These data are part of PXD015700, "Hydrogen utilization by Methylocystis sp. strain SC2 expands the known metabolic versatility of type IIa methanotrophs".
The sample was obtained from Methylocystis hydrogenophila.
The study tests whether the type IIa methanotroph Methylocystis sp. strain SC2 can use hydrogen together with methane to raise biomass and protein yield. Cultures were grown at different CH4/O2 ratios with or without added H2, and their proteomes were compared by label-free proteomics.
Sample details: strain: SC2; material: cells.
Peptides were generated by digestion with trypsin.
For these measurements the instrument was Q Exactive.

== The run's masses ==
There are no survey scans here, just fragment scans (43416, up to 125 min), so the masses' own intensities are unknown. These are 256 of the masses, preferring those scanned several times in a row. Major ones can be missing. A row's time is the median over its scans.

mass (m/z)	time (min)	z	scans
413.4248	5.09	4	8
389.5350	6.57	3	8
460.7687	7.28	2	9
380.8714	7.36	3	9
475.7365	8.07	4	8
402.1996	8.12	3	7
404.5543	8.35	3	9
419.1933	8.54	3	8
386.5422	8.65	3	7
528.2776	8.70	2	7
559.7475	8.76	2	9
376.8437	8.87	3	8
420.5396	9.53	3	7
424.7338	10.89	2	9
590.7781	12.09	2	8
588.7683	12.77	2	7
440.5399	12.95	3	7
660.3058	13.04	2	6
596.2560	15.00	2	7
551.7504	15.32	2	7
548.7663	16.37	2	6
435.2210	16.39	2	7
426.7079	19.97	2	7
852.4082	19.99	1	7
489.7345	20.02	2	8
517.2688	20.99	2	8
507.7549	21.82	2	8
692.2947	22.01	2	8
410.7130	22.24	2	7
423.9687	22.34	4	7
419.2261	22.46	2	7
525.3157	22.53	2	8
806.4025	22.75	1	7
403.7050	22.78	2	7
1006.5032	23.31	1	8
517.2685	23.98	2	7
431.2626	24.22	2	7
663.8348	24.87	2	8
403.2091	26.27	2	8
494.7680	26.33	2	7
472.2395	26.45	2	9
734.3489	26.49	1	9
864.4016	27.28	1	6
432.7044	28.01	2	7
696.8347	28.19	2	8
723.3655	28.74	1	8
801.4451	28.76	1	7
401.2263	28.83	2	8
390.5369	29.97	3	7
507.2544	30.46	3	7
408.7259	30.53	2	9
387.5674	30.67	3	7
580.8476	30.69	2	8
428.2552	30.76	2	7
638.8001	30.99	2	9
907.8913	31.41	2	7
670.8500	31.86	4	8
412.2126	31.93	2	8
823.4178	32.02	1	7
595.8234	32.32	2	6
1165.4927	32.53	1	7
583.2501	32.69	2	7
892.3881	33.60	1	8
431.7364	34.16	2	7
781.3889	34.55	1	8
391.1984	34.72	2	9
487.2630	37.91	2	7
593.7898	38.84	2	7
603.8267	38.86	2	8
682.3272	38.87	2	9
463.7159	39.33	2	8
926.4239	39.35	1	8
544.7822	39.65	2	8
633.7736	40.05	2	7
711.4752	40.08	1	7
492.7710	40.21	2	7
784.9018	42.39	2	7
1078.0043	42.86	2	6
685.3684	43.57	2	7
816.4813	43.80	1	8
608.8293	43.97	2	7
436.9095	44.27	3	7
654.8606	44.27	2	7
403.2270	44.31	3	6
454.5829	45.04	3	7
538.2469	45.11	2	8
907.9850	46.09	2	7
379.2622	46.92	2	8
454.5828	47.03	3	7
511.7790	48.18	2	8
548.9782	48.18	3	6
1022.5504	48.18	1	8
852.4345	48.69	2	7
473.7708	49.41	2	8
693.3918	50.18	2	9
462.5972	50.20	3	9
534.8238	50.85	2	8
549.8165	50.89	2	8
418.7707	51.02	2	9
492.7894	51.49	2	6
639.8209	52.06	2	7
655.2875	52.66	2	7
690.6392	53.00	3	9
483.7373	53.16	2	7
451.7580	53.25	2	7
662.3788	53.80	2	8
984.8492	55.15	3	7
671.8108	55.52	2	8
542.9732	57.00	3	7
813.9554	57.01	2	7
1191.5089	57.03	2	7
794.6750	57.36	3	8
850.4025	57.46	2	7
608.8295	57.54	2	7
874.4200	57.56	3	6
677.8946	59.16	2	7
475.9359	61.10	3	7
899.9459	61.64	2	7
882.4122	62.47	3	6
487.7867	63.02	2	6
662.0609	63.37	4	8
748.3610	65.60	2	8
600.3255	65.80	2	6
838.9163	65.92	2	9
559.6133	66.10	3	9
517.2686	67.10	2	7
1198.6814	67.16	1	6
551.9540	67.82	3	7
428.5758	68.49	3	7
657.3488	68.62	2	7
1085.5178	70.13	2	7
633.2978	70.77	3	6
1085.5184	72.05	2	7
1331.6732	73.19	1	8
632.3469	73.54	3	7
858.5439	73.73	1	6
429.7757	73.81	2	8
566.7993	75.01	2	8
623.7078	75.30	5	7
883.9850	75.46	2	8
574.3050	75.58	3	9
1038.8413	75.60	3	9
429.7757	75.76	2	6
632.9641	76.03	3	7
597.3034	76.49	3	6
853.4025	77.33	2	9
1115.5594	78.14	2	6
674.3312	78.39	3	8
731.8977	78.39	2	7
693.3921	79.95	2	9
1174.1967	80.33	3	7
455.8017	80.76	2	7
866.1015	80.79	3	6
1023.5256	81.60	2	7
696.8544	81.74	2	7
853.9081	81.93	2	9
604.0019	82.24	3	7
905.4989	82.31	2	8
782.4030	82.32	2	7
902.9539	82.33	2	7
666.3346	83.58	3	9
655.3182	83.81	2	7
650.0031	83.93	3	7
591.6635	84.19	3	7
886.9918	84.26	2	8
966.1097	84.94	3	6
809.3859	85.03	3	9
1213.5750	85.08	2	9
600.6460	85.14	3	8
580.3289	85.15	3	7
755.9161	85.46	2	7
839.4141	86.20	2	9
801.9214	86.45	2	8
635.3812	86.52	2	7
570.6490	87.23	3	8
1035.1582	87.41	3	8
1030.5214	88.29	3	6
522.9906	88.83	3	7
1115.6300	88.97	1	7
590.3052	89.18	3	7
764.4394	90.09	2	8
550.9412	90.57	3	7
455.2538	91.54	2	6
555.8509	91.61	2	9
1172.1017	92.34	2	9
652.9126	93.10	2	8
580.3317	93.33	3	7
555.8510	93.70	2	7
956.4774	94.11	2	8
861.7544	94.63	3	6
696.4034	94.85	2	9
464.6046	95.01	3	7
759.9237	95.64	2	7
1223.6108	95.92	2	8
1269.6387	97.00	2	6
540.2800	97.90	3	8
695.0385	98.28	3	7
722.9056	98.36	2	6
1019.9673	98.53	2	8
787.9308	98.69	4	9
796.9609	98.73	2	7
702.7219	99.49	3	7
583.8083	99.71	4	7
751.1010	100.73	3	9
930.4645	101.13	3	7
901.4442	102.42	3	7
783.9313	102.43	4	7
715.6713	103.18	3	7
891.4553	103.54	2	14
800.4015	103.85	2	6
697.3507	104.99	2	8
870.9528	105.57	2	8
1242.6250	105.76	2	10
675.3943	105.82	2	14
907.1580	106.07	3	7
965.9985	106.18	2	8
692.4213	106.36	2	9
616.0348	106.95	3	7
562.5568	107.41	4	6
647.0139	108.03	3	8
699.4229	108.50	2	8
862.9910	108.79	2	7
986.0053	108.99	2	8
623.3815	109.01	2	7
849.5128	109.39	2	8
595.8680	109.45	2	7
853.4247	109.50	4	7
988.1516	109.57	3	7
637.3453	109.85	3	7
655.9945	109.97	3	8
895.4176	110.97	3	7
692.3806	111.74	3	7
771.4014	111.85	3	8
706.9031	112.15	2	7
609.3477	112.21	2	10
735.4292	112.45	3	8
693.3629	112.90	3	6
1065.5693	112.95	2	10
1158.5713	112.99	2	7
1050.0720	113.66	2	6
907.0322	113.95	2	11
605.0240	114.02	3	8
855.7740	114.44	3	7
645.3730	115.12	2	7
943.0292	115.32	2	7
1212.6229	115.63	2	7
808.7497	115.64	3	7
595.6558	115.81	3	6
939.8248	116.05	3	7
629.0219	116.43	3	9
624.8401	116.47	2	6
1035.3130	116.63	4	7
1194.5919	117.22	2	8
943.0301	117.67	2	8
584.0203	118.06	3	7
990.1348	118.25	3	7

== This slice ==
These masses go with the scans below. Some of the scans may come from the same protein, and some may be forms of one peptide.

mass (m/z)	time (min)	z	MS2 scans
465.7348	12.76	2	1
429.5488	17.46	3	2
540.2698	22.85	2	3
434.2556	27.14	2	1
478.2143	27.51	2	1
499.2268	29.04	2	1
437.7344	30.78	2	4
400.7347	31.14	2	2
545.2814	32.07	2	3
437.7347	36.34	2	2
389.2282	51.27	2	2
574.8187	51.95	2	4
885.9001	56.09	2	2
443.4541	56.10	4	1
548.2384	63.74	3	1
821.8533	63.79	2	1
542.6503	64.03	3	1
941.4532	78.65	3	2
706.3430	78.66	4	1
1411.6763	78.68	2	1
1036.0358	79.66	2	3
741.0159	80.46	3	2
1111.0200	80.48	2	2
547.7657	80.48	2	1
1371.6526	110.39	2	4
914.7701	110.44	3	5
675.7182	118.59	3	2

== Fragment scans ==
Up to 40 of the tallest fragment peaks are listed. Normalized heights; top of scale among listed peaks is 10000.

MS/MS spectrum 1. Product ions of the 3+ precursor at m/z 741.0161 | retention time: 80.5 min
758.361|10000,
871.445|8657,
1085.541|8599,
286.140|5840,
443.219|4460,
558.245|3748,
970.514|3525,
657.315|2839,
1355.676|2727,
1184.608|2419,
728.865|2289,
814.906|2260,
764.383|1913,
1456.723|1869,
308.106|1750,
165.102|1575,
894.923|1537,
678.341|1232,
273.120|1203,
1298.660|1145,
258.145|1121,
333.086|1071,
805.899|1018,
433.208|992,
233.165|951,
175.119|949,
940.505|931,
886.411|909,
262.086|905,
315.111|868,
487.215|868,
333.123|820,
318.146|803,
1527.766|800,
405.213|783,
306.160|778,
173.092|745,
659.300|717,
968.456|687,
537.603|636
Plausible peptides:
#1 GDIFC[+57.0215]TATGNVDVITVDHMR, probability 99%
Ion assignments:
175.119,y1
306.160,y2
443.219,y3
558.245,y4
657.315,y5
758.361,y6
871.445,y7
970.514,y8
1085.541,y9
1184.608,y10
1298.660,y11
1355.676,y12
678.341,y12(2+)
1456.723,y13
728.865,y13(2+)
1527.766,y14
764.383,y14(2+)
814.906,y15(2+)
894.923,y16(2+)
968.456,y17(2+)
286.140,b3
433.208,b4
805.899,y15-18(2+)
886.411,y16-17(2+)
258.145,a3
405.213,a4
173.092,internal TA
262.086,internal C[+57.0215]T
273.120,internal TGN
308.106,internal FC[+57.0215]
315.111,internal C[+57.0215]TA-18
333.123,internal C[+57.0215]TA

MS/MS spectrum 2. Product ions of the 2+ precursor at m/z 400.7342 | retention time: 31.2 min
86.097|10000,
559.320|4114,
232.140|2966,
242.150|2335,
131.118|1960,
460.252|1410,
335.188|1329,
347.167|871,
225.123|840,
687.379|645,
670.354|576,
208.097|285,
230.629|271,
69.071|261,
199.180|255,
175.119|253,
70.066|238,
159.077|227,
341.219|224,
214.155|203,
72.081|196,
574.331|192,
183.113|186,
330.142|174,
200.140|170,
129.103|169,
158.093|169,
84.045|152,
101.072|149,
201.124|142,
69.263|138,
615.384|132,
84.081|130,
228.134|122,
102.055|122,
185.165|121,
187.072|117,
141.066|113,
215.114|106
Plausible peptides:
#1 IQVIDGR, probability 99%
Ion assignments:
175.119,y1
232.140,y2
347.167,y3
460.252,y4
230.629,y4(2+)
559.320,y5
687.379,y6
242.150,b2
341.219,b3
158.093,y1-17
215.114,y2-17
330.142,y3-17
670.354,y6-17
335.188,y6-18(2+)
225.123,b2-17
214.155,a2
200.140,internal QV-28
228.134,internal QV
72.081,immonium V
84.045,immonium Q-17
86.097,immonium L/I
101.072,immonium Q

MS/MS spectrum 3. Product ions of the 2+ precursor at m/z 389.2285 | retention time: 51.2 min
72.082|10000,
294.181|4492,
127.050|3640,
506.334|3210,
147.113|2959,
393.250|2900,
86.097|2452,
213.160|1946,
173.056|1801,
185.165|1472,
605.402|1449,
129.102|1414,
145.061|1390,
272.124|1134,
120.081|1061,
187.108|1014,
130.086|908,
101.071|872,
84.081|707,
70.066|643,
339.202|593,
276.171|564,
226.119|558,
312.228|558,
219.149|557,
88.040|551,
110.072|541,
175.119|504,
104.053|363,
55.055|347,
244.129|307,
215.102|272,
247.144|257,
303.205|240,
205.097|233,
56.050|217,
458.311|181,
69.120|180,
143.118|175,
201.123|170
Plausible peptides:
#1 GDVIVFK, probability 99%
Ion assignments:
147.113,y1
294.181,y2
393.250,y3
506.334,y4
605.402,y5
303.205,y5(2+)
173.056,b2
272.124,b3
129.102,y1-18
130.086,y1-17
276.171,y2-18
145.061,a2
244.129,a3
185.165,internal VI-28
187.108,internal DV-28
213.160,internal VI
215.102,internal DV
219.149,internal VF-28
247.144,internal VF
312.228,internal VIV
72.082,immonium V
84.081,immonium K-17
86.097,immonium L/I
88.040,immonium D
120.081,immonium F

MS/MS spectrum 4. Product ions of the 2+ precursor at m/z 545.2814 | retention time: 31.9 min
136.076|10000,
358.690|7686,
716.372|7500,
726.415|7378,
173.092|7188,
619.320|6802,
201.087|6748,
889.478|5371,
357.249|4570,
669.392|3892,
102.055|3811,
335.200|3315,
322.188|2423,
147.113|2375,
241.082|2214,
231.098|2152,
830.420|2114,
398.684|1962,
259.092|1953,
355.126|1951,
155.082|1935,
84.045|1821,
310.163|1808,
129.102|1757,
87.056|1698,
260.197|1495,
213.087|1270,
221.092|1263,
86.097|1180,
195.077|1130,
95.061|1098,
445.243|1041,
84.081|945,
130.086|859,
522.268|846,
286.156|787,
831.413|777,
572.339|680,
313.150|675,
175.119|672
Plausible peptides:
#1 AEYGPSQPLK, probability 99%
Ion assignments:
147.113,y1
260.197,y2
357.249,y3
572.339,y5
669.392,y6
335.200,y6(2+)
726.415,y7
889.478,y8
445.243,y8(2+)
201.087,b2
129.102,y1-18
130.086,y1-17
173.092,a2
155.082,internal GP
221.092,internal YG
313.150,internal PSQ
84.045,immonium E-18
84.081,immonium K-17
86.097,immonium L/I
102.055,immonium E
136.076,immonium Y
Likely also present: EENPPAEFR, 2+, precursor 544.75. Ions: y1 175.119, b2 259.092, y2 322.188, y4 522.268, y5 619.320, y6 716.372, y7 830.420

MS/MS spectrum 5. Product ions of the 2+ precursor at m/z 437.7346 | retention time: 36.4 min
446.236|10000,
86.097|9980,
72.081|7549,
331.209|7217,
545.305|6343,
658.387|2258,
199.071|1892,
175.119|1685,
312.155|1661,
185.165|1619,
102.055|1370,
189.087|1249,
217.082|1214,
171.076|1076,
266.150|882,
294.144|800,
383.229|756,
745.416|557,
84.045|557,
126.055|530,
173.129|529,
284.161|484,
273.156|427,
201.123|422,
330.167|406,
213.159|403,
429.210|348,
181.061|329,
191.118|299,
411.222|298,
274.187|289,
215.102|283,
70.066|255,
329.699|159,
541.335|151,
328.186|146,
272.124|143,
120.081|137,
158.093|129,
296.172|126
Plausible peptides:
#1 ESLVDGVR, probability 99%
Ion assignments:
175.119,y1
274.187,y2
331.209,y3
446.236,y4
545.305,y5
273.156,y5(2+)
658.387,y6
329.699,y6(2+)
745.416,y7
217.082,b2
330.167,b3
158.093,y1-17
429.210,y4-17
199.071,b2-18
312.155,b3-18
411.222,b4-18
102.055,a1
189.087,a2
173.129,internal SL-28
185.165,internal LV-28
201.123,internal SL
213.159,internal LV
215.102,internal VD
272.124,internal VDG
328.186,internal LVD
72.081,immonium V
84.045,immonium E-18
86.097,immonium L/I

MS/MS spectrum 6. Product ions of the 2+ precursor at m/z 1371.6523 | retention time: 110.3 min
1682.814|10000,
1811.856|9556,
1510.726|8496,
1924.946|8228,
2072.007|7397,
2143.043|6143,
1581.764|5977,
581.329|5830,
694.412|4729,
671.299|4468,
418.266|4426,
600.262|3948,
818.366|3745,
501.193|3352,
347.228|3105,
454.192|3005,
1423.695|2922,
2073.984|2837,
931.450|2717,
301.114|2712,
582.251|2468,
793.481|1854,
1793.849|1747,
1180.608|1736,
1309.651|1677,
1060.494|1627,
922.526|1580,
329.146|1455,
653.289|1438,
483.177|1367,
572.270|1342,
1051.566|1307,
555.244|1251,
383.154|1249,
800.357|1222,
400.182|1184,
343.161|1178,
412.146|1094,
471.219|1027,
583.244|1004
Plausible peptides:
#1 AEQGDVAFLETASNEEEEVLYASIK, probability 99%
Ion assignments:
347.228,y3
418.266,y4
581.329,y5
694.412,y6
793.481,y7
922.526,y8
1051.566,y9
1180.608,y10
1309.651,y11
1423.695,y12
1510.726,y13
1581.764,y14
1682.814,y15
1811.856,y16
1924.946,y17
2072.007,y18
2143.043,y19
329.146,b3
501.193,b5
600.262,b6
671.299,b7
818.366,b8
931.450,b9
1060.494,b10
1793.849,y16-18
582.251,b6-18
653.289,b7-18
800.357,b8-18
572.270,a6
301.114,internal QGD
343.161,internal GDVA
400.182,internal QGDV

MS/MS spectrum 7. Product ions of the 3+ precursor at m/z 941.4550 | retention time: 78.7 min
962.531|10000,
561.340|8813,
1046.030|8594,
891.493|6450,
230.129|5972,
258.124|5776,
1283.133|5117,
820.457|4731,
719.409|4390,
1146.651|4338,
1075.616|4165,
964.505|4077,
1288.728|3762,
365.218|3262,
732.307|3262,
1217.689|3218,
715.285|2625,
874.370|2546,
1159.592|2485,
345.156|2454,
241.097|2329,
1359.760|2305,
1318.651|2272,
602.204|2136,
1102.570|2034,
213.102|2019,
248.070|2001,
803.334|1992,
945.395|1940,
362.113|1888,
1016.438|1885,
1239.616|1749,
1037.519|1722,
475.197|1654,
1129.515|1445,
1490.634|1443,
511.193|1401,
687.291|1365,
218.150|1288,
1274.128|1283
Plausible peptides:
#1 WASC[+57.0215]NIYSTQDHAAAAIAATGTPVFAK, probability 99%
Ion assignments:
218.150,y2
365.218,y3
561.340,y5
719.409,y7
820.457,y8
891.493,y9
962.531,y10
1075.616,y11
1146.651,y12
1217.689,y13
1288.728,y14
1359.760,y15
964.505,y20(2+)
1046.030,y21(2+)
1102.570,y22(2+)
1159.592,y23(2+)
1239.616,y24(2+)
1283.133,y25(2+)
1318.651,y26(2+)
258.124,b2
345.156,b3
732.307,b6
803.334,b14(2+)
1037.519,y21-17(2+)
1274.128,y25-18(2+)
602.204,b5-17
715.285,b6-17
230.129,a2
248.070,internal SC[+57.0215]
362.113,internal SC[+57.0215]N
475.197,internal SC[+57.0215]NI

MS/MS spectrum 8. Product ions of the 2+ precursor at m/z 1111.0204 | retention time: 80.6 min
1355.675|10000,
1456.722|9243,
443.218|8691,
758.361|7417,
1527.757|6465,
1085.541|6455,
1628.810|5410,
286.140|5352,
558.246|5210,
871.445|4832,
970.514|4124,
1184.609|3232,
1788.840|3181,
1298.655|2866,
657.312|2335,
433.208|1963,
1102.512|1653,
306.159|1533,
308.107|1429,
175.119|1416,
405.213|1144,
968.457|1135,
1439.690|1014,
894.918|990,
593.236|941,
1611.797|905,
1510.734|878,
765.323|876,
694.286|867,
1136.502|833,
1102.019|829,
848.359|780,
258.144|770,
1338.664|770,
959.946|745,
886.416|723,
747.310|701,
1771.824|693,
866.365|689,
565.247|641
The same neutral mass as scan 1, at another charge and at about the same time. Recurring here: that scan's y9, y10, y11, y12, y13, y14, y16(2+) and y17(2+).
Plausible peptides:
#1 GDIFC[+57.0215]TATGNVDVITVDHMR, probability 99%
Ion assignments:
175.119,y1
306.159,y2
443.218,y3
558.246,y4
657.312,y5
758.361,y6
871.445,y7
970.514,y8
1085.541,y9
1184.609,y10
1298.655,y11
1355.675,y12
1456.722,y13
1527.757,y14
1628.810,y15
1788.840,y16
894.918,y16(2+)
968.457,y17(2+)
286.140,b3
433.208,b4
593.236,b5
694.286,b6
765.323,b7
866.365,b8
1136.502,b11
1439.690,y13-17
1510.734,y14-17
1771.824,y16-17
886.416,y16-17(2+)
959.946,y17-17(2+)
747.310,b7-18
848.359,b8-18
258.144,a3
405.213,a4
565.247,a5
1102.019,precursor-18(2+)
1102.512,precursor-17(2+)
308.107,internal FC[+57.0215]

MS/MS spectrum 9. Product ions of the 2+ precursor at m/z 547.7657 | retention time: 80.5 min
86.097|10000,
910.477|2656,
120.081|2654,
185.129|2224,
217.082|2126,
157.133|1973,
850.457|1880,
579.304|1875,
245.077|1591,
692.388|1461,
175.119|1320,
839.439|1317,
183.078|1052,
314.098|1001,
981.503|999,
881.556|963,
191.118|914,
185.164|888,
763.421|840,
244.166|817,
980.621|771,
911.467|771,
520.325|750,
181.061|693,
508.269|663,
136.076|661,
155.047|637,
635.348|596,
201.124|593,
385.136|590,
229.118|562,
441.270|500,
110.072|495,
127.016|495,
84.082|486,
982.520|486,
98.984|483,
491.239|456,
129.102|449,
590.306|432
Plausible peptides:
#1 DESALAFWR, probability 99%
Ion assignments:
175.119,y1
508.269,y3
579.304,y4
692.388,y5
763.421,y6
850.457,y7
245.077,b2
491.239,y3-17
314.098,b3-18
385.136,b4-18
217.082,a2
86.097,immonium L/I
120.081,immonium F
Likely also present: IAAGFDVFVR, 2+, precursor 547.80. Ions: b2 185.129, y4 520.325, y5 635.348, y7 839.439, y8 910.477

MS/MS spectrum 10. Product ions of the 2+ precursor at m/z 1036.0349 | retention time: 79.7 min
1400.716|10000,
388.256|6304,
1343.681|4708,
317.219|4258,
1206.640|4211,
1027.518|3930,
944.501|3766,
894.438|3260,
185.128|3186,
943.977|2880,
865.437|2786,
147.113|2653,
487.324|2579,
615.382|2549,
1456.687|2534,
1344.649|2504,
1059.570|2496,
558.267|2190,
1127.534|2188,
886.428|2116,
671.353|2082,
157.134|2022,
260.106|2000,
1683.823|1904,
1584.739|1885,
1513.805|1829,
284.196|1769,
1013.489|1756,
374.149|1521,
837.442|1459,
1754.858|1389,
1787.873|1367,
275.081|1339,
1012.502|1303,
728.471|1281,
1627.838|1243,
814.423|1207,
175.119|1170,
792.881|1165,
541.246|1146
Plausible peptides:
#1 AIVC[+57.0215]NIGHFDSEIQVAGLK, probability 99%
Ion assignments:
147.113,y1
317.219,y3
388.256,y4
487.324,y5
615.382,y6
728.471,y7
1059.570,y10
1206.640,y11
1343.681,y12
1400.716,y13
1513.805,y14
1627.838,y15
814.423,y15(2+)
1787.873,y16
894.438,y16(2+)
943.977,y17(2+)
185.128,b2
284.196,b3
558.267,b5
671.353,b6
865.437,b8
1012.502,b9
1127.534,b10
1456.687,b13
1584.739,b14
792.881,b14(2+)
1683.823,b15
1754.858,b16
541.246,b5-17
157.134,a2
837.442,a8
1027.518,precursor-17(2+)
260.106,internal VC[+57.0215]
275.081,internal C[+57.0215]N
374.149,internal VC[+57.0215]N

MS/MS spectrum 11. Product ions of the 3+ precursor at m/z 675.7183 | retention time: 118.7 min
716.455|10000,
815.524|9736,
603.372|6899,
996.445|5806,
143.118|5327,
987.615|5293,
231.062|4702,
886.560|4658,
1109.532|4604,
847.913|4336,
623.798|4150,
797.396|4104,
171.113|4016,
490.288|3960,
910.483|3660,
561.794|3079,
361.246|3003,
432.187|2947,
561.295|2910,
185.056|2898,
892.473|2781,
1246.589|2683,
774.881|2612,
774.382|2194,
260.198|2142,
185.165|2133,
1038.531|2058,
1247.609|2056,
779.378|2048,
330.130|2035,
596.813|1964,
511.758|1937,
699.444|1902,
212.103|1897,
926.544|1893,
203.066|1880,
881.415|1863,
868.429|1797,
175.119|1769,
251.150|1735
Plausible peptides:
#1 VAGSLHMTIQTAVLIETLK, probability 99%
Ion assignments:
260.198,y2
361.246,y3
490.288,y4
603.372,y5
716.455,y6
815.524,y7
886.560,y8
987.615,y9
171.113,b2
797.396,b8
910.483,b9
1038.531,b10
892.473,b9-18
561.295,b11-18(2+)
596.813,b12-18(2+)
143.118,a2
251.150,internal LH
561.794,b11-18(2+) iso1

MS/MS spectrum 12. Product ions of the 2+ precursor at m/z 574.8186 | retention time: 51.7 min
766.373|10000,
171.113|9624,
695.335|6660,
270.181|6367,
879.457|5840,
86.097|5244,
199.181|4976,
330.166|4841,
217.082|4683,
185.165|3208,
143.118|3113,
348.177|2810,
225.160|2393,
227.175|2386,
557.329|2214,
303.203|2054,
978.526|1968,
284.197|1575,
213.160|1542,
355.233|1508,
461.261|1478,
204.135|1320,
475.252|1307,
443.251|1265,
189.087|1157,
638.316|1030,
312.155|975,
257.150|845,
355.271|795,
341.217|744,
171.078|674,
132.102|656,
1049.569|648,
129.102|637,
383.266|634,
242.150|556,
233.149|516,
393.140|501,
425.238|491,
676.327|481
Plausible peptides:
#1 VAVIAGYGDVGK, probability 99%
Ion assignments:
204.135,y2
303.203,y3
475.252,y5
638.316,y6
695.335,y7
766.373,y8
879.457,y9
978.526,y10
1049.569,y11
171.113,b2
270.181,b3
383.266,b4
129.102,y1-18
143.118,a2
355.271,a4
185.165,internal VI-28
213.160,internal VI
242.150,internal IAG
284.197,internal AVI
341.217,internal VIAG
355.233,internal AVIA
393.140,internal GYGD
86.097,immonium L/I

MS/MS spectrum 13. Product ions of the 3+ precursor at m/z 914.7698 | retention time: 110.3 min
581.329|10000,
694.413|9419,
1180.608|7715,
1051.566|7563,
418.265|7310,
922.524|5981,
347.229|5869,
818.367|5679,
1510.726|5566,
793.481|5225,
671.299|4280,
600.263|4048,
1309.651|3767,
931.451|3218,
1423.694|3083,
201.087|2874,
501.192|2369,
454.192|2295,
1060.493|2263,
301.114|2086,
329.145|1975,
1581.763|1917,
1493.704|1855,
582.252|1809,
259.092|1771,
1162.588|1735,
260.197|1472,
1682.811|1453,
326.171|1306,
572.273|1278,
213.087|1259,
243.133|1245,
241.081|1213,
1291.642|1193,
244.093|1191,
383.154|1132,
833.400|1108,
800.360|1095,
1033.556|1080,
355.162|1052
The same neutral mass as scan 6, in a different charge state and at about the same time. Recurring here: that scan's y8, y9, y10, y11, y12, y13, y14 and y15.
Plausible peptides:
#1 AEQGDVAFLETASNEEEEVLYASIK, probability 99%
Ion assignments:
260.197,y2
347.229,y3
418.265,y4
581.329,y5
694.413,y6
793.481,y7
922.524,y8
1051.566,y9
1180.608,y10
1309.651,y11
1423.694,y12
1510.726,y13
1581.763,y14
1682.811,y15
201.087,b2
329.145,b3
501.192,b5
600.263,b6
671.299,b7
818.367,b8
931.451,b9
1060.493,b10
1033.556,y9-18
1162.588,y10-18
1291.642,y11-18
1493.704,y13-17
833.400,y15-17(2+)
582.252,b6-18
800.360,b8-18
241.081,internal EE-18
243.133,internal LE
244.093,internal NE
259.092,internal EE
301.114,internal QGD

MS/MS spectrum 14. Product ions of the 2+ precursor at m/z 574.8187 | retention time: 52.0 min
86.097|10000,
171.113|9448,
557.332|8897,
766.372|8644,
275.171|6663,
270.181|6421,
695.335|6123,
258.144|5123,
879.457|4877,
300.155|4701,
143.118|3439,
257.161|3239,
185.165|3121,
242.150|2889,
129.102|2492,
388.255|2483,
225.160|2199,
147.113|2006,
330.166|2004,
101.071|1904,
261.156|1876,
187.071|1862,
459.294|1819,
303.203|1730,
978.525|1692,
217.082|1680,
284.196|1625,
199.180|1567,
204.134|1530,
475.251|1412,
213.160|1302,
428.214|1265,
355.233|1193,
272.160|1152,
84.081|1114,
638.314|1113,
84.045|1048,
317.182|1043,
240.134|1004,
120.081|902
The same precursor as scan 12 and at about the same time. Shared peaks include scan 12's y2, y3, y5, y6, y7, y8, y9 and y10.
Plausible peptides:
#1 VAVIAGYGDVGK, probability 99%
Ion assignments:
147.113,y1
204.134,y2
303.203,y3
475.251,y5
638.314,y6
695.335,y7
766.372,y8
879.457,y9
978.525,y10
171.113,b2
270.181,b3
129.102,y1-18
143.118,a2
185.165,internal VI-28
213.160,internal VI
242.150,internal IAG
284.196,internal AVI
355.233,internal AVIA
84.081,immonium K-17
86.097,immonium L/I

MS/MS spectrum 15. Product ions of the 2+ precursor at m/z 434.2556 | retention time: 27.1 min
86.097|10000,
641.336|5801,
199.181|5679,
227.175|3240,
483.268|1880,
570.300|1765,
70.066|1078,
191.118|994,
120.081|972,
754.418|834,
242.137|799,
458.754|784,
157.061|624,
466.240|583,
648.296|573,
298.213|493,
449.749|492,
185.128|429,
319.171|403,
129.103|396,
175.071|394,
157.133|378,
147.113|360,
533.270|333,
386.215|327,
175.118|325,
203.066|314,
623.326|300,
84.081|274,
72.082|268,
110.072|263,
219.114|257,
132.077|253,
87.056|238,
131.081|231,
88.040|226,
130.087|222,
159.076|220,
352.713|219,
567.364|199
Plausible peptides:
#1 ILASPPNR, probability 99%
Ion assignments:
175.118,y1
386.215,y3
483.268,y4
242.137,y4(2+)
570.300,y5
641.336,y6
754.418,y7
227.175,b2
298.213,b3
466.240,y4-17
623.326,y6-18
199.181,a2
131.081,internal AS-28
157.133,internal LA-28
159.076,internal AS
185.128,internal LA
70.066,immonium P
86.097,immonium L/I
87.056,immonium N

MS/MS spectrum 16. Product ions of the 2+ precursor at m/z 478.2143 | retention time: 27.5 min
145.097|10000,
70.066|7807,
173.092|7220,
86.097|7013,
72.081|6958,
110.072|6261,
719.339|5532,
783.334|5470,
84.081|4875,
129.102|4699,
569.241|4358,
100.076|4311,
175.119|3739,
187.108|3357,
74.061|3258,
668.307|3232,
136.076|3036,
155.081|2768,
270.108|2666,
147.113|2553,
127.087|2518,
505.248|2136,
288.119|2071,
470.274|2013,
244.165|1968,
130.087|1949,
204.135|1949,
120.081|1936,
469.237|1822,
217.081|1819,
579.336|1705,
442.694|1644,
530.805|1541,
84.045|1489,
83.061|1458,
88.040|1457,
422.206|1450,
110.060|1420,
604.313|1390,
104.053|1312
Plausible peptides:
#1 ATDVM[+15.9949]M[+15.9949]AGK, probability 99%
Ion assignments:
147.113,y1
204.135,y2
422.206,y4
569.241,y5
668.307,y6
783.334,y7
442.694,y8(2+)
173.092,b2
288.119,b3
129.102,y1-18
130.087,y1-17
187.108,y2-17
604.313,y6-64
719.339,y7-64
155.081,b2-18
270.108,b3-18
145.097,a2
217.081,internal TD
72.081,immonium V
74.061,immonium T
84.081,immonium K-17
88.040,immonium D
104.053,immonium M

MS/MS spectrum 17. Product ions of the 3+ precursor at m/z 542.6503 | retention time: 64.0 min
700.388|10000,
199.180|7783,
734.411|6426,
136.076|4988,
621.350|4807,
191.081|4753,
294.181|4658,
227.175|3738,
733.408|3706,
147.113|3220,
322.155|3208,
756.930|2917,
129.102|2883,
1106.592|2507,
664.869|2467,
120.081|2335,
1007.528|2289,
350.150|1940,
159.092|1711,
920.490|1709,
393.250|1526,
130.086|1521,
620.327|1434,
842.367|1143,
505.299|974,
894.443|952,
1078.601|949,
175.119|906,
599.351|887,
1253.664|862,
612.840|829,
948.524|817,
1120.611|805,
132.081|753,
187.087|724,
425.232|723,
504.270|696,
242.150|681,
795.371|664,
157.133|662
Relative to scan 3, this peptide measures about 848.49 Da heavier. Shared peaks include that scan's y1, y2 and y3. Shifted by that mass: that scan's b3 to 1120.611 (b11 here).
Plausible peptides:
#1 ILASPPNRGDVIVFK, probability 99%
Ion assignments:
147.113,y1
294.181,y2
393.250,y3
621.350,y11(2+)
664.869,y12(2+)
700.388,y13(2+)
756.930,y14(2+)
227.175,b2
1120.611,b11
129.102,y1-18
130.086,y1-17
612.840,y11-17(2+)
199.180,a2
120.081,immonium F

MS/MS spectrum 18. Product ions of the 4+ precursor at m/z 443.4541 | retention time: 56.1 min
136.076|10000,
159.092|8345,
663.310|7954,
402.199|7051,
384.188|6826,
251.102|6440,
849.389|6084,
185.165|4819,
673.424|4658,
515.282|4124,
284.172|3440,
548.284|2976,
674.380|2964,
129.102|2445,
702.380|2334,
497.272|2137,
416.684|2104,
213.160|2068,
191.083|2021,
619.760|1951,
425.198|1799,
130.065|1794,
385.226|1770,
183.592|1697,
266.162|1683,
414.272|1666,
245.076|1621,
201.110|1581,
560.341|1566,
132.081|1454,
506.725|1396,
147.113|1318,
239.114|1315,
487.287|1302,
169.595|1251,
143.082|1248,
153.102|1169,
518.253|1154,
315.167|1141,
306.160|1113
Plausible peptides:
#1 KGESLEDYWDYTHK, probability 99%
Ion assignments:
147.113,y1
284.172,y2
548.284,y4
663.310,y5
849.389,y6
425.198,y6(2+)
506.725,y7(2+)
315.167,b3
402.199,b4
515.282,b5
129.102,y1-18
266.162,y2-18
416.684,y6-17(2+)
619.760,y9-18(2+)
384.188,b4-18
497.272,b5-18
487.287,a5
239.114,internal TH
245.076,internal ED
136.076,immonium Y
159.092,immonium W

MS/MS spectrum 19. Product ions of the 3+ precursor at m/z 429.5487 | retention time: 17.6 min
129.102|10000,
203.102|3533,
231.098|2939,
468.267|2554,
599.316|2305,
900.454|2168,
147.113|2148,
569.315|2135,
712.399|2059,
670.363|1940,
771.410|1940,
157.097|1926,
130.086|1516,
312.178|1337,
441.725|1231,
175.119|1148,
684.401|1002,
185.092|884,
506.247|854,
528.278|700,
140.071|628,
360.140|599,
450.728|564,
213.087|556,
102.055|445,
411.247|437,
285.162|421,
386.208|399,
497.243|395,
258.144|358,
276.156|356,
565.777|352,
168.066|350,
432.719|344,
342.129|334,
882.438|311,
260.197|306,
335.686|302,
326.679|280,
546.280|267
Plausible peptides:
#1 GVTEETTTGVHR, probability 99%
Ion assignments:
175.119,y1
312.178,y2
411.247,y3
468.267,y4
569.315,y5
285.162,y5(2+)
670.363,y6
335.686,y6(2+)
771.410,y7
386.208,y7(2+)
900.454,y8
450.728,y8(2+)
565.777,y10(2+)
157.097,b2
258.144,b3
276.156,y5-18(2+)
326.679,y6-18(2+)
882.438,y8-18
441.725,y8-18(2+)
506.247,y9-18(2+)
129.102,a2
185.092,internal TT-18
203.102,internal TT
213.087,internal TE-18
231.098,internal TE
342.129,internal TEE-18
360.140,internal TEE
102.055,immonium E

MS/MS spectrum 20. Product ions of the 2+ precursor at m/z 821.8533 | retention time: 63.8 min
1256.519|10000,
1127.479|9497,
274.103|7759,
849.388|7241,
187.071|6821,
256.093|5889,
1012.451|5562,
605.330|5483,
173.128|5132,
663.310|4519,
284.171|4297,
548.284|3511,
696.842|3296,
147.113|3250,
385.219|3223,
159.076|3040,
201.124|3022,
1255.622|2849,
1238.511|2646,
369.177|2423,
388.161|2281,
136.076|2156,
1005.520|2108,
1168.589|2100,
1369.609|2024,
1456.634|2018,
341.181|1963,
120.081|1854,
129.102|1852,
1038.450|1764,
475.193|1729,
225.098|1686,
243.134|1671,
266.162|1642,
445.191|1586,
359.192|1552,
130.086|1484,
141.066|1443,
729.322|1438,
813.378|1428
Relative to scan 18, this peptide measures about 128.10 Da lighter. Recurring here: that scan's y1, y2, y4, y5 and y6. Shifted by that mass: that scan's b3 to 187.071 (b2 here), b4 to 274.103 (b3 here).
Plausible peptides:
#1 GESLEDYWDYTHK, probability 99%
Ion assignments:
147.113,y1
284.171,y2
385.219,y3
548.284,y4
663.310,y5
849.388,y6
1012.451,y7
1127.479,y8
1256.519,y9
1369.609,y10
1456.634,y11
187.071,b2
274.103,b3
129.102,y1-18
130.086,y1-17
266.162,y2-18
1238.511,y9-18
256.093,b3-18
369.177,b4-18
159.076,a2
173.128,internal SL-28
201.124,internal SL
243.134,internal LE
445.191,internal SLED
136.076,immonium Y
Likely also present: YSHSYSEALPDFVK, 2+, precursor 821.89. Ions: b3 388.161, b4 475.193, y5 605.330, y9 1005.520, b9 1038.450, y10 1168.589, y11 1255.622

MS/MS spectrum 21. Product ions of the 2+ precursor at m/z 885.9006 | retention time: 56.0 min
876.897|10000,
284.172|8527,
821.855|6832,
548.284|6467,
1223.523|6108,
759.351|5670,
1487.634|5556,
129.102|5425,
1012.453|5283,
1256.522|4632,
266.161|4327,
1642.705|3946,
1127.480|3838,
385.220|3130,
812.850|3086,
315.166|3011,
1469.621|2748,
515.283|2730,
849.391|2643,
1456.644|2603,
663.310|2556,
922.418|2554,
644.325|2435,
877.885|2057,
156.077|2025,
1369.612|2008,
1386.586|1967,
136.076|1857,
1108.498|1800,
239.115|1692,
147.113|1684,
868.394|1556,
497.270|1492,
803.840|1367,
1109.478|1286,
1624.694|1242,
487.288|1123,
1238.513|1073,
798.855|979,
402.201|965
The same neutral mass as scan 18, at another charge and at about the same time. The peaks in common include that scan's b3, b4, b5, y1, y2, y4, y5 and y6.
Plausible peptides:
#1 KGESLEDYWDYTHK, probability 99%
Ion assignments:
147.113,y1
284.172,y2
385.220,y3
548.284,y4
663.310,y5
849.391,y6
1012.453,y7
1127.480,y8
1256.522,y9
1369.612,y10
1456.644,y11
1642.705,y13
821.855,y13(2+)
315.166,b3
402.201,b4
515.283,b5
644.325,b6
759.351,b7
922.418,b8
1108.498,b9
1223.523,b10
1386.586,b11
1487.634,b12
1624.694,b13
812.850,b13(2+)
129.102,y1-18
266.161,y2-18
1109.478,y8-18
1238.513,y9-18
497.270,b5-18
1469.621,b12-18
803.840,b13-18(2+)
487.288,a5
876.897,precursor-18(2+)
239.115,internal TH
136.076,immonium Y

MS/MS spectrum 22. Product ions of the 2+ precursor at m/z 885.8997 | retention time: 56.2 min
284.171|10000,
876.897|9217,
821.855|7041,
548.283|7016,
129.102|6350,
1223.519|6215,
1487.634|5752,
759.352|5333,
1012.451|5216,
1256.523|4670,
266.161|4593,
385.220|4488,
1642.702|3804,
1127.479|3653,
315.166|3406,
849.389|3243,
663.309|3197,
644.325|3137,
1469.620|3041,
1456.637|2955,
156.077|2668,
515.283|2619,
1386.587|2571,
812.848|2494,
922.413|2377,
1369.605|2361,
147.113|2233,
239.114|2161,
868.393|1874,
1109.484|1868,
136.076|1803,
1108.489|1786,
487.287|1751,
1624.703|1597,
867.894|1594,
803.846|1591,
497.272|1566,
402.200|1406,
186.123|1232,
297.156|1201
The same precursor as scan 21 and at about the same time. The peaks in common include scan 21's y6, y7, y8, y9, y10, y11, y13 and y13(2+).
Plausible peptides:
#1 KGESLEDYWDYTHK, probability 99%
Ion assignments:
147.113,y1
284.171,y2
385.220,y3
548.283,y4
663.309,y5
849.389,y6
1012.451,y7
1127.479,y8
1256.523,y9
1369.605,y10
1456.637,y11
1642.702,y13
821.855,y13(2+)
186.123,b2
315.166,b3
402.200,b4
515.283,b5
644.325,b6
759.352,b7
922.413,b8
1108.489,b9
1223.519,b10
1386.587,b11
1487.634,b12
1624.703,b13
812.848,b13(2+)
129.102,y1-18
266.161,y2-18
297.156,b3-18
497.272,b5-18
1469.620,b12-18
803.846,b13-18(2+)
487.287,a5
876.897,precursor-18(2+)
239.114,internal TH
136.076,immonium Y
1109.484,b9 iso1

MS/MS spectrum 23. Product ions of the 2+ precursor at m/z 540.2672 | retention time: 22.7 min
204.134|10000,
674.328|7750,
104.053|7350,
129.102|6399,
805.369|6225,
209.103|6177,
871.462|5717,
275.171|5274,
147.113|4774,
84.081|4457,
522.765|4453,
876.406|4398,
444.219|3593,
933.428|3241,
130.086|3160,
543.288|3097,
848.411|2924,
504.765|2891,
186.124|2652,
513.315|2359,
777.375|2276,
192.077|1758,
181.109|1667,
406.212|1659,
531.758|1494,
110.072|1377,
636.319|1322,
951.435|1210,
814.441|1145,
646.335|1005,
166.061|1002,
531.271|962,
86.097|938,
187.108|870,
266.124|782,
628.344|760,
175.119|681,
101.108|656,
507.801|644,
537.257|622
Plausible peptides:
#1 RATDVMMAGK, probability 99%
Ion assignments:
147.113,y1
204.134,y2
275.171,y3
406.212,y4
537.257,y5
636.319,y6
444.219,b4
543.288,b5
674.328,b6
805.369,b7
876.406,b8
933.428,b9
129.102,y1-18
130.086,y1-17
186.124,y2-18
187.108,y2-17
646.335,a6
777.375,a7
848.411,a8
531.758,precursor-17(2+)
84.081,immonium K-17
101.108,immonium K
104.053,immonium M

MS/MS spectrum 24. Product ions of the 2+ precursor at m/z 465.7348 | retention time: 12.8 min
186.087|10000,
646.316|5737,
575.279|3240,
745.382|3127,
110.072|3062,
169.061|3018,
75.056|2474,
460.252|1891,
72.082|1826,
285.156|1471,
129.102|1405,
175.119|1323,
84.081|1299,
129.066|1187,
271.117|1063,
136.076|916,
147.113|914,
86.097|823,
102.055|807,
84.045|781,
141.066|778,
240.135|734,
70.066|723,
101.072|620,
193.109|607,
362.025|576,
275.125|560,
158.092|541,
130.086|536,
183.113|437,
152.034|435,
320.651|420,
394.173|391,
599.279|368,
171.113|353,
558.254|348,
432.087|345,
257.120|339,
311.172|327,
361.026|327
Plausible peptides:
#1 GQVADGVER, probability 90%
Ion assignments:
175.119,y1
460.252,y4
575.279,y5
646.316,y6
745.382,y7
186.087,b2
285.156,b3
558.254,y5-17
169.061,b2-17
158.092,a2
171.113,internal VA
72.082,immonium V
84.045,immonium E-18
101.072,immonium Q
102.055,immonium E

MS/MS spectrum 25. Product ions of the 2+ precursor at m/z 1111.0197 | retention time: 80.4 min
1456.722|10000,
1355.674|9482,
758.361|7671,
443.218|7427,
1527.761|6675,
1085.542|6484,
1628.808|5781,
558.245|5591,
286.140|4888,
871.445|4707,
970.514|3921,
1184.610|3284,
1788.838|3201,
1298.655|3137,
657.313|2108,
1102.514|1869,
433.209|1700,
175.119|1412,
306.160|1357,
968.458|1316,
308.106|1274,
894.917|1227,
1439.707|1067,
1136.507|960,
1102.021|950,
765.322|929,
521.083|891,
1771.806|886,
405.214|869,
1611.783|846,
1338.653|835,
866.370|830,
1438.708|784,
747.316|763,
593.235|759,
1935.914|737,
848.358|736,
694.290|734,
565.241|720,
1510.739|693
The same precursor as scan 8 and at about the same time. Recurring here: scan 8's y11, y12, y13, y14, y15, y16, y16(2+) and y17(2+).
Plausible peptides:
#1 GDIFC[+57.0215]TATGNVDVITVDHMR, probability 99%
Ion assignments:
175.119,y1
306.160,y2
443.218,y3
558.245,y4
657.313,y5
758.361,y6
871.445,y7
970.514,y8
1085.542,y9
1184.610,y10
1298.655,y11
1355.674,y12
1456.722,y13
1527.761,y14
1628.808,y15
1788.838,y16
894.917,y16(2+)
1935.914,y17
968.458,y17(2+)
286.140,b3
433.209,b4
593.235,b5
694.290,b6
765.322,b7
866.370,b8
1136.507,b11
1338.653,y12-17
1438.708,y13-18
1439.707,y13-17
1510.739,y14-17
1611.783,y15-17
1771.806,y16-17
747.316,b7-18
848.358,b8-18
405.214,a4
565.241,a5
1102.021,precursor-18(2+)
1102.514,precursor-17(2+)
308.106,internal FC[+57.0215]

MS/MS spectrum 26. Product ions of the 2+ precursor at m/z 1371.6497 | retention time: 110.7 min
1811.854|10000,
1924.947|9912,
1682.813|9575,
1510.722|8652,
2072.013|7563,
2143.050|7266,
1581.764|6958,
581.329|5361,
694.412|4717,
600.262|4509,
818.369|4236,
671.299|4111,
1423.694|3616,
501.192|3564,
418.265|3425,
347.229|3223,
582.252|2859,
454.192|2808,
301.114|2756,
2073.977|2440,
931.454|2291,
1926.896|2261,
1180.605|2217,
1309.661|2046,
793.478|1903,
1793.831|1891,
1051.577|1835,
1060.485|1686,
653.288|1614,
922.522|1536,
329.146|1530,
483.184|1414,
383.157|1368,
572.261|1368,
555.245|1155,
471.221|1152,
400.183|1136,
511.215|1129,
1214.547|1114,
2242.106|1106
Same neutral mass as scan 13, in a different charge state and at about the same time. The peaks in common include that scan's y8, y9, y10, y11, y12, y13, y14 and y15.
Plausible peptides:
#1 AEQGDVAFLETASNEEEEVLYASIK, probability 99%
Ion assignments:
347.229,y3
418.265,y4
581.329,y5
694.412,y6
793.478,y7
922.522,y8
1051.577,y9
1180.605,y10
1309.661,y11
1423.694,y12
1510.722,y13
1581.764,y14
1682.813,y15
1811.854,y16
1924.947,y17
2072.013,y18
2143.050,y19
2242.106,y20
329.146,b3
501.192,b5
600.262,b6
671.299,b7
818.369,b8
931.454,b9
1060.485,b10
1793.831,y16-18
483.184,b5-18
582.252,b6-18
653.288,b7-18
301.114,internal QGD
400.183,internal QGDV

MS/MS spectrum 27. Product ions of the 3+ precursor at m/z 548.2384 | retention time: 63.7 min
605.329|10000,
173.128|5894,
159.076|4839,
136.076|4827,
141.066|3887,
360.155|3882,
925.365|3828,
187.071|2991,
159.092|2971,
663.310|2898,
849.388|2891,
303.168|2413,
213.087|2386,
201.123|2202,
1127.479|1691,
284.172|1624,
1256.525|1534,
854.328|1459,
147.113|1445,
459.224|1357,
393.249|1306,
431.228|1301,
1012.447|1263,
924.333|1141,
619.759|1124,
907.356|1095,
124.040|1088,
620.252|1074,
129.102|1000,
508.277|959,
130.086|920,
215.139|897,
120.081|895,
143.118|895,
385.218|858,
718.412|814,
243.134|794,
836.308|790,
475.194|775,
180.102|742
Same neutral mass as scan 20, in a different charge state and at about the same time. Shared peaks include scan 20's y1, y2, y3, y5, y6, y7, y8 and y9.
Plausible peptides:
#1 GESLEDYWDYTHK, probability 99%
Ion assignments:
147.113,y1
284.172,y2
385.218,y3
663.310,y5
849.388,y6
1012.447,y7
1127.479,y8
1256.525,y9
187.071,b2
129.102,y1-18
130.086,y1-17
619.759,y9-18(2+)
620.252,y9-17(2+)
159.076,a2
136.076,immonium Y
159.092,immonium W
Likely also present: YSHSYSEALPDFVK, 3+, precursor 548.26. Ions: y3 393.249, b4 475.194, y4 508.277, y5 605.329, y6 718.412, b7 854.328, b8 925.365

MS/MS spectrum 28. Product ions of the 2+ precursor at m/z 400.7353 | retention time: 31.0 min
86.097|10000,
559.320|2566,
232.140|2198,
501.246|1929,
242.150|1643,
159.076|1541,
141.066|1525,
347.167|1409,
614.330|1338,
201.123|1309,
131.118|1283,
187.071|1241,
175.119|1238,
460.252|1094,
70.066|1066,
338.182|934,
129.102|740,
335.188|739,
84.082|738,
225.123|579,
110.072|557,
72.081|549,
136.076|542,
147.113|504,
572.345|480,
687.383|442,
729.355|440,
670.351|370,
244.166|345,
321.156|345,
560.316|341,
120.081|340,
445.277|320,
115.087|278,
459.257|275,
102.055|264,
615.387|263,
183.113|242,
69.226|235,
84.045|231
Same precursor as scan 2 and at about the same time. The peaks in common include that scan's b2, y1, y2, y3, y4, y5 and y6.
Plausible peptides:
#1 IQVIDGR, probability 99%
Ion assignments:
175.119,y1
232.140,y2
347.167,y3
460.252,y4
559.320,y5
687.383,y6
242.150,b2
670.351,y6-17
335.188,y6-18(2+)
225.123,b2-17
72.081,immonium V
84.045,immonium Q-17
86.097,immonium L/I

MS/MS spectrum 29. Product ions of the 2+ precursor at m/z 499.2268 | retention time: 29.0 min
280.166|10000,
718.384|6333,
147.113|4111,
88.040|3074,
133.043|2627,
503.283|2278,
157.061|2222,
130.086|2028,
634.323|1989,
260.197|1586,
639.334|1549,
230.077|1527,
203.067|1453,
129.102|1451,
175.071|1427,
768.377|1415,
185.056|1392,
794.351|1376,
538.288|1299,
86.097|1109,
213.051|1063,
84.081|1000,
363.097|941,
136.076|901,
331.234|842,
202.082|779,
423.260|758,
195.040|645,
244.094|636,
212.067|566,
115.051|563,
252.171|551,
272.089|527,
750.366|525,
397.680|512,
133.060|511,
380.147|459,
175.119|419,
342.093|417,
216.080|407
Plausible peptides:
#1 DNETDYIK, probability 99%
Ion assignments:
147.113,y1
260.197,y2
423.260,y3
538.288,y4
639.334,y5
768.377,y6
230.077,b2
129.102,y1-18
130.086,y1-17
750.366,y6-18
212.067,b2-18
213.051,b2-17
342.093,b3-17
88.040,a1
202.082,a2
380.147,internal TDY
84.081,immonium K-17
86.097,immonium L/I
136.076,immonium Y

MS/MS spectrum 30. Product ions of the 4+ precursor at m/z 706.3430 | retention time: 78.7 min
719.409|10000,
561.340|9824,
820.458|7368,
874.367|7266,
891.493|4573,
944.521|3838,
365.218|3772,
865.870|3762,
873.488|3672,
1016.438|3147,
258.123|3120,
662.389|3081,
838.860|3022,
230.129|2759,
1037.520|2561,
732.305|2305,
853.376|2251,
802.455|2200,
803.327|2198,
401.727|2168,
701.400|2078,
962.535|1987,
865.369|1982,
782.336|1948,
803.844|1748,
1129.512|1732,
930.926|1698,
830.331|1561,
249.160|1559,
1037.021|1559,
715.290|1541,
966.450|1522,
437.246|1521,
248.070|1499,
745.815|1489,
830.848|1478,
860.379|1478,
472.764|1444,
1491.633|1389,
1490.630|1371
The same neutral mass as scan 7, in a different charge state and at about the same time. The peaks in common include that scan's b2, b6, y3, y5, y7, y8, y9 and y10.
Plausible peptides:
#1 WASC[+57.0215]NIYSTQDHAAAAIAATGTPVFAK, probability 90%
Ion assignments:
365.218,y3
561.340,y5
662.389,y6
719.409,y7
820.458,y8
891.493,y9
962.535,y10
258.123,b2
732.305,b6
838.860,b15(2+)
874.367,b16(2+)
930.926,b17(2+)
966.450,b18(2+)
701.400,y7-18
802.455,y8-18
401.727,y8-18(2+)
873.488,y9-18
437.246,y9-18(2+)
944.521,y10-18
472.764,y10-18(2+)
1037.021,y21-18(2+)
1037.520,y21-17(2+)
715.290,b6-17
865.369,b16-18(2+)
865.870,b16-17(2+)
230.129,a2
248.070,internal SC[+57.0215]

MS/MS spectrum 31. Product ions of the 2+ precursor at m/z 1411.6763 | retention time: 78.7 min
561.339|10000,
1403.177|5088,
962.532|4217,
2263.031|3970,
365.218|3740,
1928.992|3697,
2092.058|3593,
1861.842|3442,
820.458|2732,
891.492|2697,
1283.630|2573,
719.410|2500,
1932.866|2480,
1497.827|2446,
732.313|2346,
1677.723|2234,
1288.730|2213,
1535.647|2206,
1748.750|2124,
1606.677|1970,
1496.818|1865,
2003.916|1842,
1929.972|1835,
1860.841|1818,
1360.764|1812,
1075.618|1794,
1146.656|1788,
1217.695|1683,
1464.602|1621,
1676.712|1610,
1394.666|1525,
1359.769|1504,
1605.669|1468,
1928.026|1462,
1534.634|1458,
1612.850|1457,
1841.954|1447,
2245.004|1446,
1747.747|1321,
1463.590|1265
The same neutral mass as scan 30, at another charge and at about the same time. Shared peaks include scan 30's b6, y3, y5, y7, y8, y9 and y10.
Plausible peptides:
#1 WASC[+57.0215]NIYSTQDHAAAAIAATGTPVFAK, probability 99%
Ion assignments:
365.218,y3
561.339,y5
719.410,y7
820.458,y8
891.492,y9
962.532,y10
1075.618,y11
1146.656,y12
1217.695,y13
1288.730,y14
1359.769,y15
1496.818,y16
732.313,b6
1463.590,b12
1534.634,b13
1605.669,b14
1676.712,b15
1747.747,b16
1860.841,b17
2245.004,b22-17
1403.177,precursor-17(2+)
1360.764,y15 iso1
1464.602,b12 iso1
1497.827,y16 iso1
1535.647,b13 iso1
1606.677,b14 iso1
1677.723,b15 iso1
1748.750,b16 iso1
1861.842,b17 iso1

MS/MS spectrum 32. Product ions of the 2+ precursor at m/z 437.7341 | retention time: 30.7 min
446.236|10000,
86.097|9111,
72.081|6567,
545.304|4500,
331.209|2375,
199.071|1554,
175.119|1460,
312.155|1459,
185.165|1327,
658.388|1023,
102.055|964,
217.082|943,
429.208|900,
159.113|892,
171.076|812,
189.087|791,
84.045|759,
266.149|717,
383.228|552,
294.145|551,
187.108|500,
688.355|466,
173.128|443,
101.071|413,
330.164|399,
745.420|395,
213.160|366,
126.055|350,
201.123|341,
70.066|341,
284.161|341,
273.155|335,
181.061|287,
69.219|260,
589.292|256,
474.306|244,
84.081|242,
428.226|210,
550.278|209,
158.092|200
Same precursor as scan 5, but 6 min earlier. The peaks in common include that scan's b3, y1, y3, y4, y5, y5(2+), y6 and y7.
Plausible peptides:
#1 ESLVDGVR, probability 99%
Ion assignments:
175.119,y1
331.209,y3
446.236,y4
545.304,y5
273.155,y5(2+)
658.388,y6
745.420,y7
217.082,b2
330.164,b3
158.092,y1-17
428.226,y4-18
429.208,y4-17
199.071,b2-18
312.155,b3-18
102.055,a1
189.087,a2
173.128,internal SL-28
185.165,internal LV-28
201.123,internal SL
213.160,internal LV
72.081,immonium V
84.045,immonium E-18
86.097,immonium L/I

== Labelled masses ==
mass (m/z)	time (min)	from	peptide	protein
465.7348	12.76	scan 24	GQVADGVER	-
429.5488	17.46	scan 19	GVTEETTTGVHR	ahcY
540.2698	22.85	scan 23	RATDVMMAGK	ahcY
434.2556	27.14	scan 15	ILASPPNR	lepB
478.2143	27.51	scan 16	ATDVM[+15.9949]M[+15.9949]AGK	ahcY
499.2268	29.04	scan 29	DNETDYIK	lepB
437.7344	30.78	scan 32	ESLVDGVR	ahcY
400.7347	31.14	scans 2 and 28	IQVIDGR	lepB
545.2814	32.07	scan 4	AEYGPSQPLK	a variant or close relative of ahcY
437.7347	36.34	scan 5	ESLVDGVR	ahcY
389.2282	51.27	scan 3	GDVIVFK	lepB
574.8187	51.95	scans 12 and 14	VAVIAGYGDVGK	ahcY
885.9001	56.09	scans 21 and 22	KGESLEDYWDYTHK	ahcY
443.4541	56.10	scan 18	KGESLEDYWDYTHK	ahcY
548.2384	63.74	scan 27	GESLEDYWDYTHK	ahcY
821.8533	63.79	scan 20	GESLEDYWDYTHK	ahcY
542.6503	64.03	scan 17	ILASPPNRGDVIVFK	lepB
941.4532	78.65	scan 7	WASC[+57.0215]NIYSTQDHAAAAIAATGTPVFAK	ahcY
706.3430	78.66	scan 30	WASC[+57.0215]NIYSTQDHAAAAIAATGTPVFAK	ahcY
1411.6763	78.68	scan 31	WASC[+57.0215]NIYSTQDHAAAAIAATGTPVFAK	ahcY
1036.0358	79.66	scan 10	AIVC[+57.0215]NIGHFDSEIQVAGLK	ahcY
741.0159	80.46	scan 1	GDIFC[+57.0215]TATGNVDVITVDHMR	ahcY
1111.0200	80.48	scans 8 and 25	GDIFC[+57.0215]TATGNVDVITVDHMR	ahcY
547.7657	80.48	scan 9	DESALAFWR	lepB
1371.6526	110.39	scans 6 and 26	AEQGDVAFLETASNEEEEVLYASIK	ahcY
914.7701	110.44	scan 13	AEQGDVAFLETASNEEEEVLYASIK	ahcY
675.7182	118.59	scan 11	VAGSLHMTIQTAVLIETLK	ahcY

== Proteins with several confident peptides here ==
- Scans 1, 4, 5, 6, 7, 8, 10, 11, 12, 13, 14, 16, 18, 19, 20, 21, 22, 23, 25, 26, 27, 30, 31 and 32: 13 peptides of Adenosylhomocysteinase (ahcY, A0A3G8M056, Methylocystis rosea) or of its close relatives.
- Scans 2, 3, 9, 15, 17, 28 and 29: 6 peptides of Signal peptidase I (lepB, A0A3G8MBE4, Methylocystis rosea). These scans cover residues 77-91, 95-102, 112-118 and 233-241 of its 256 residues.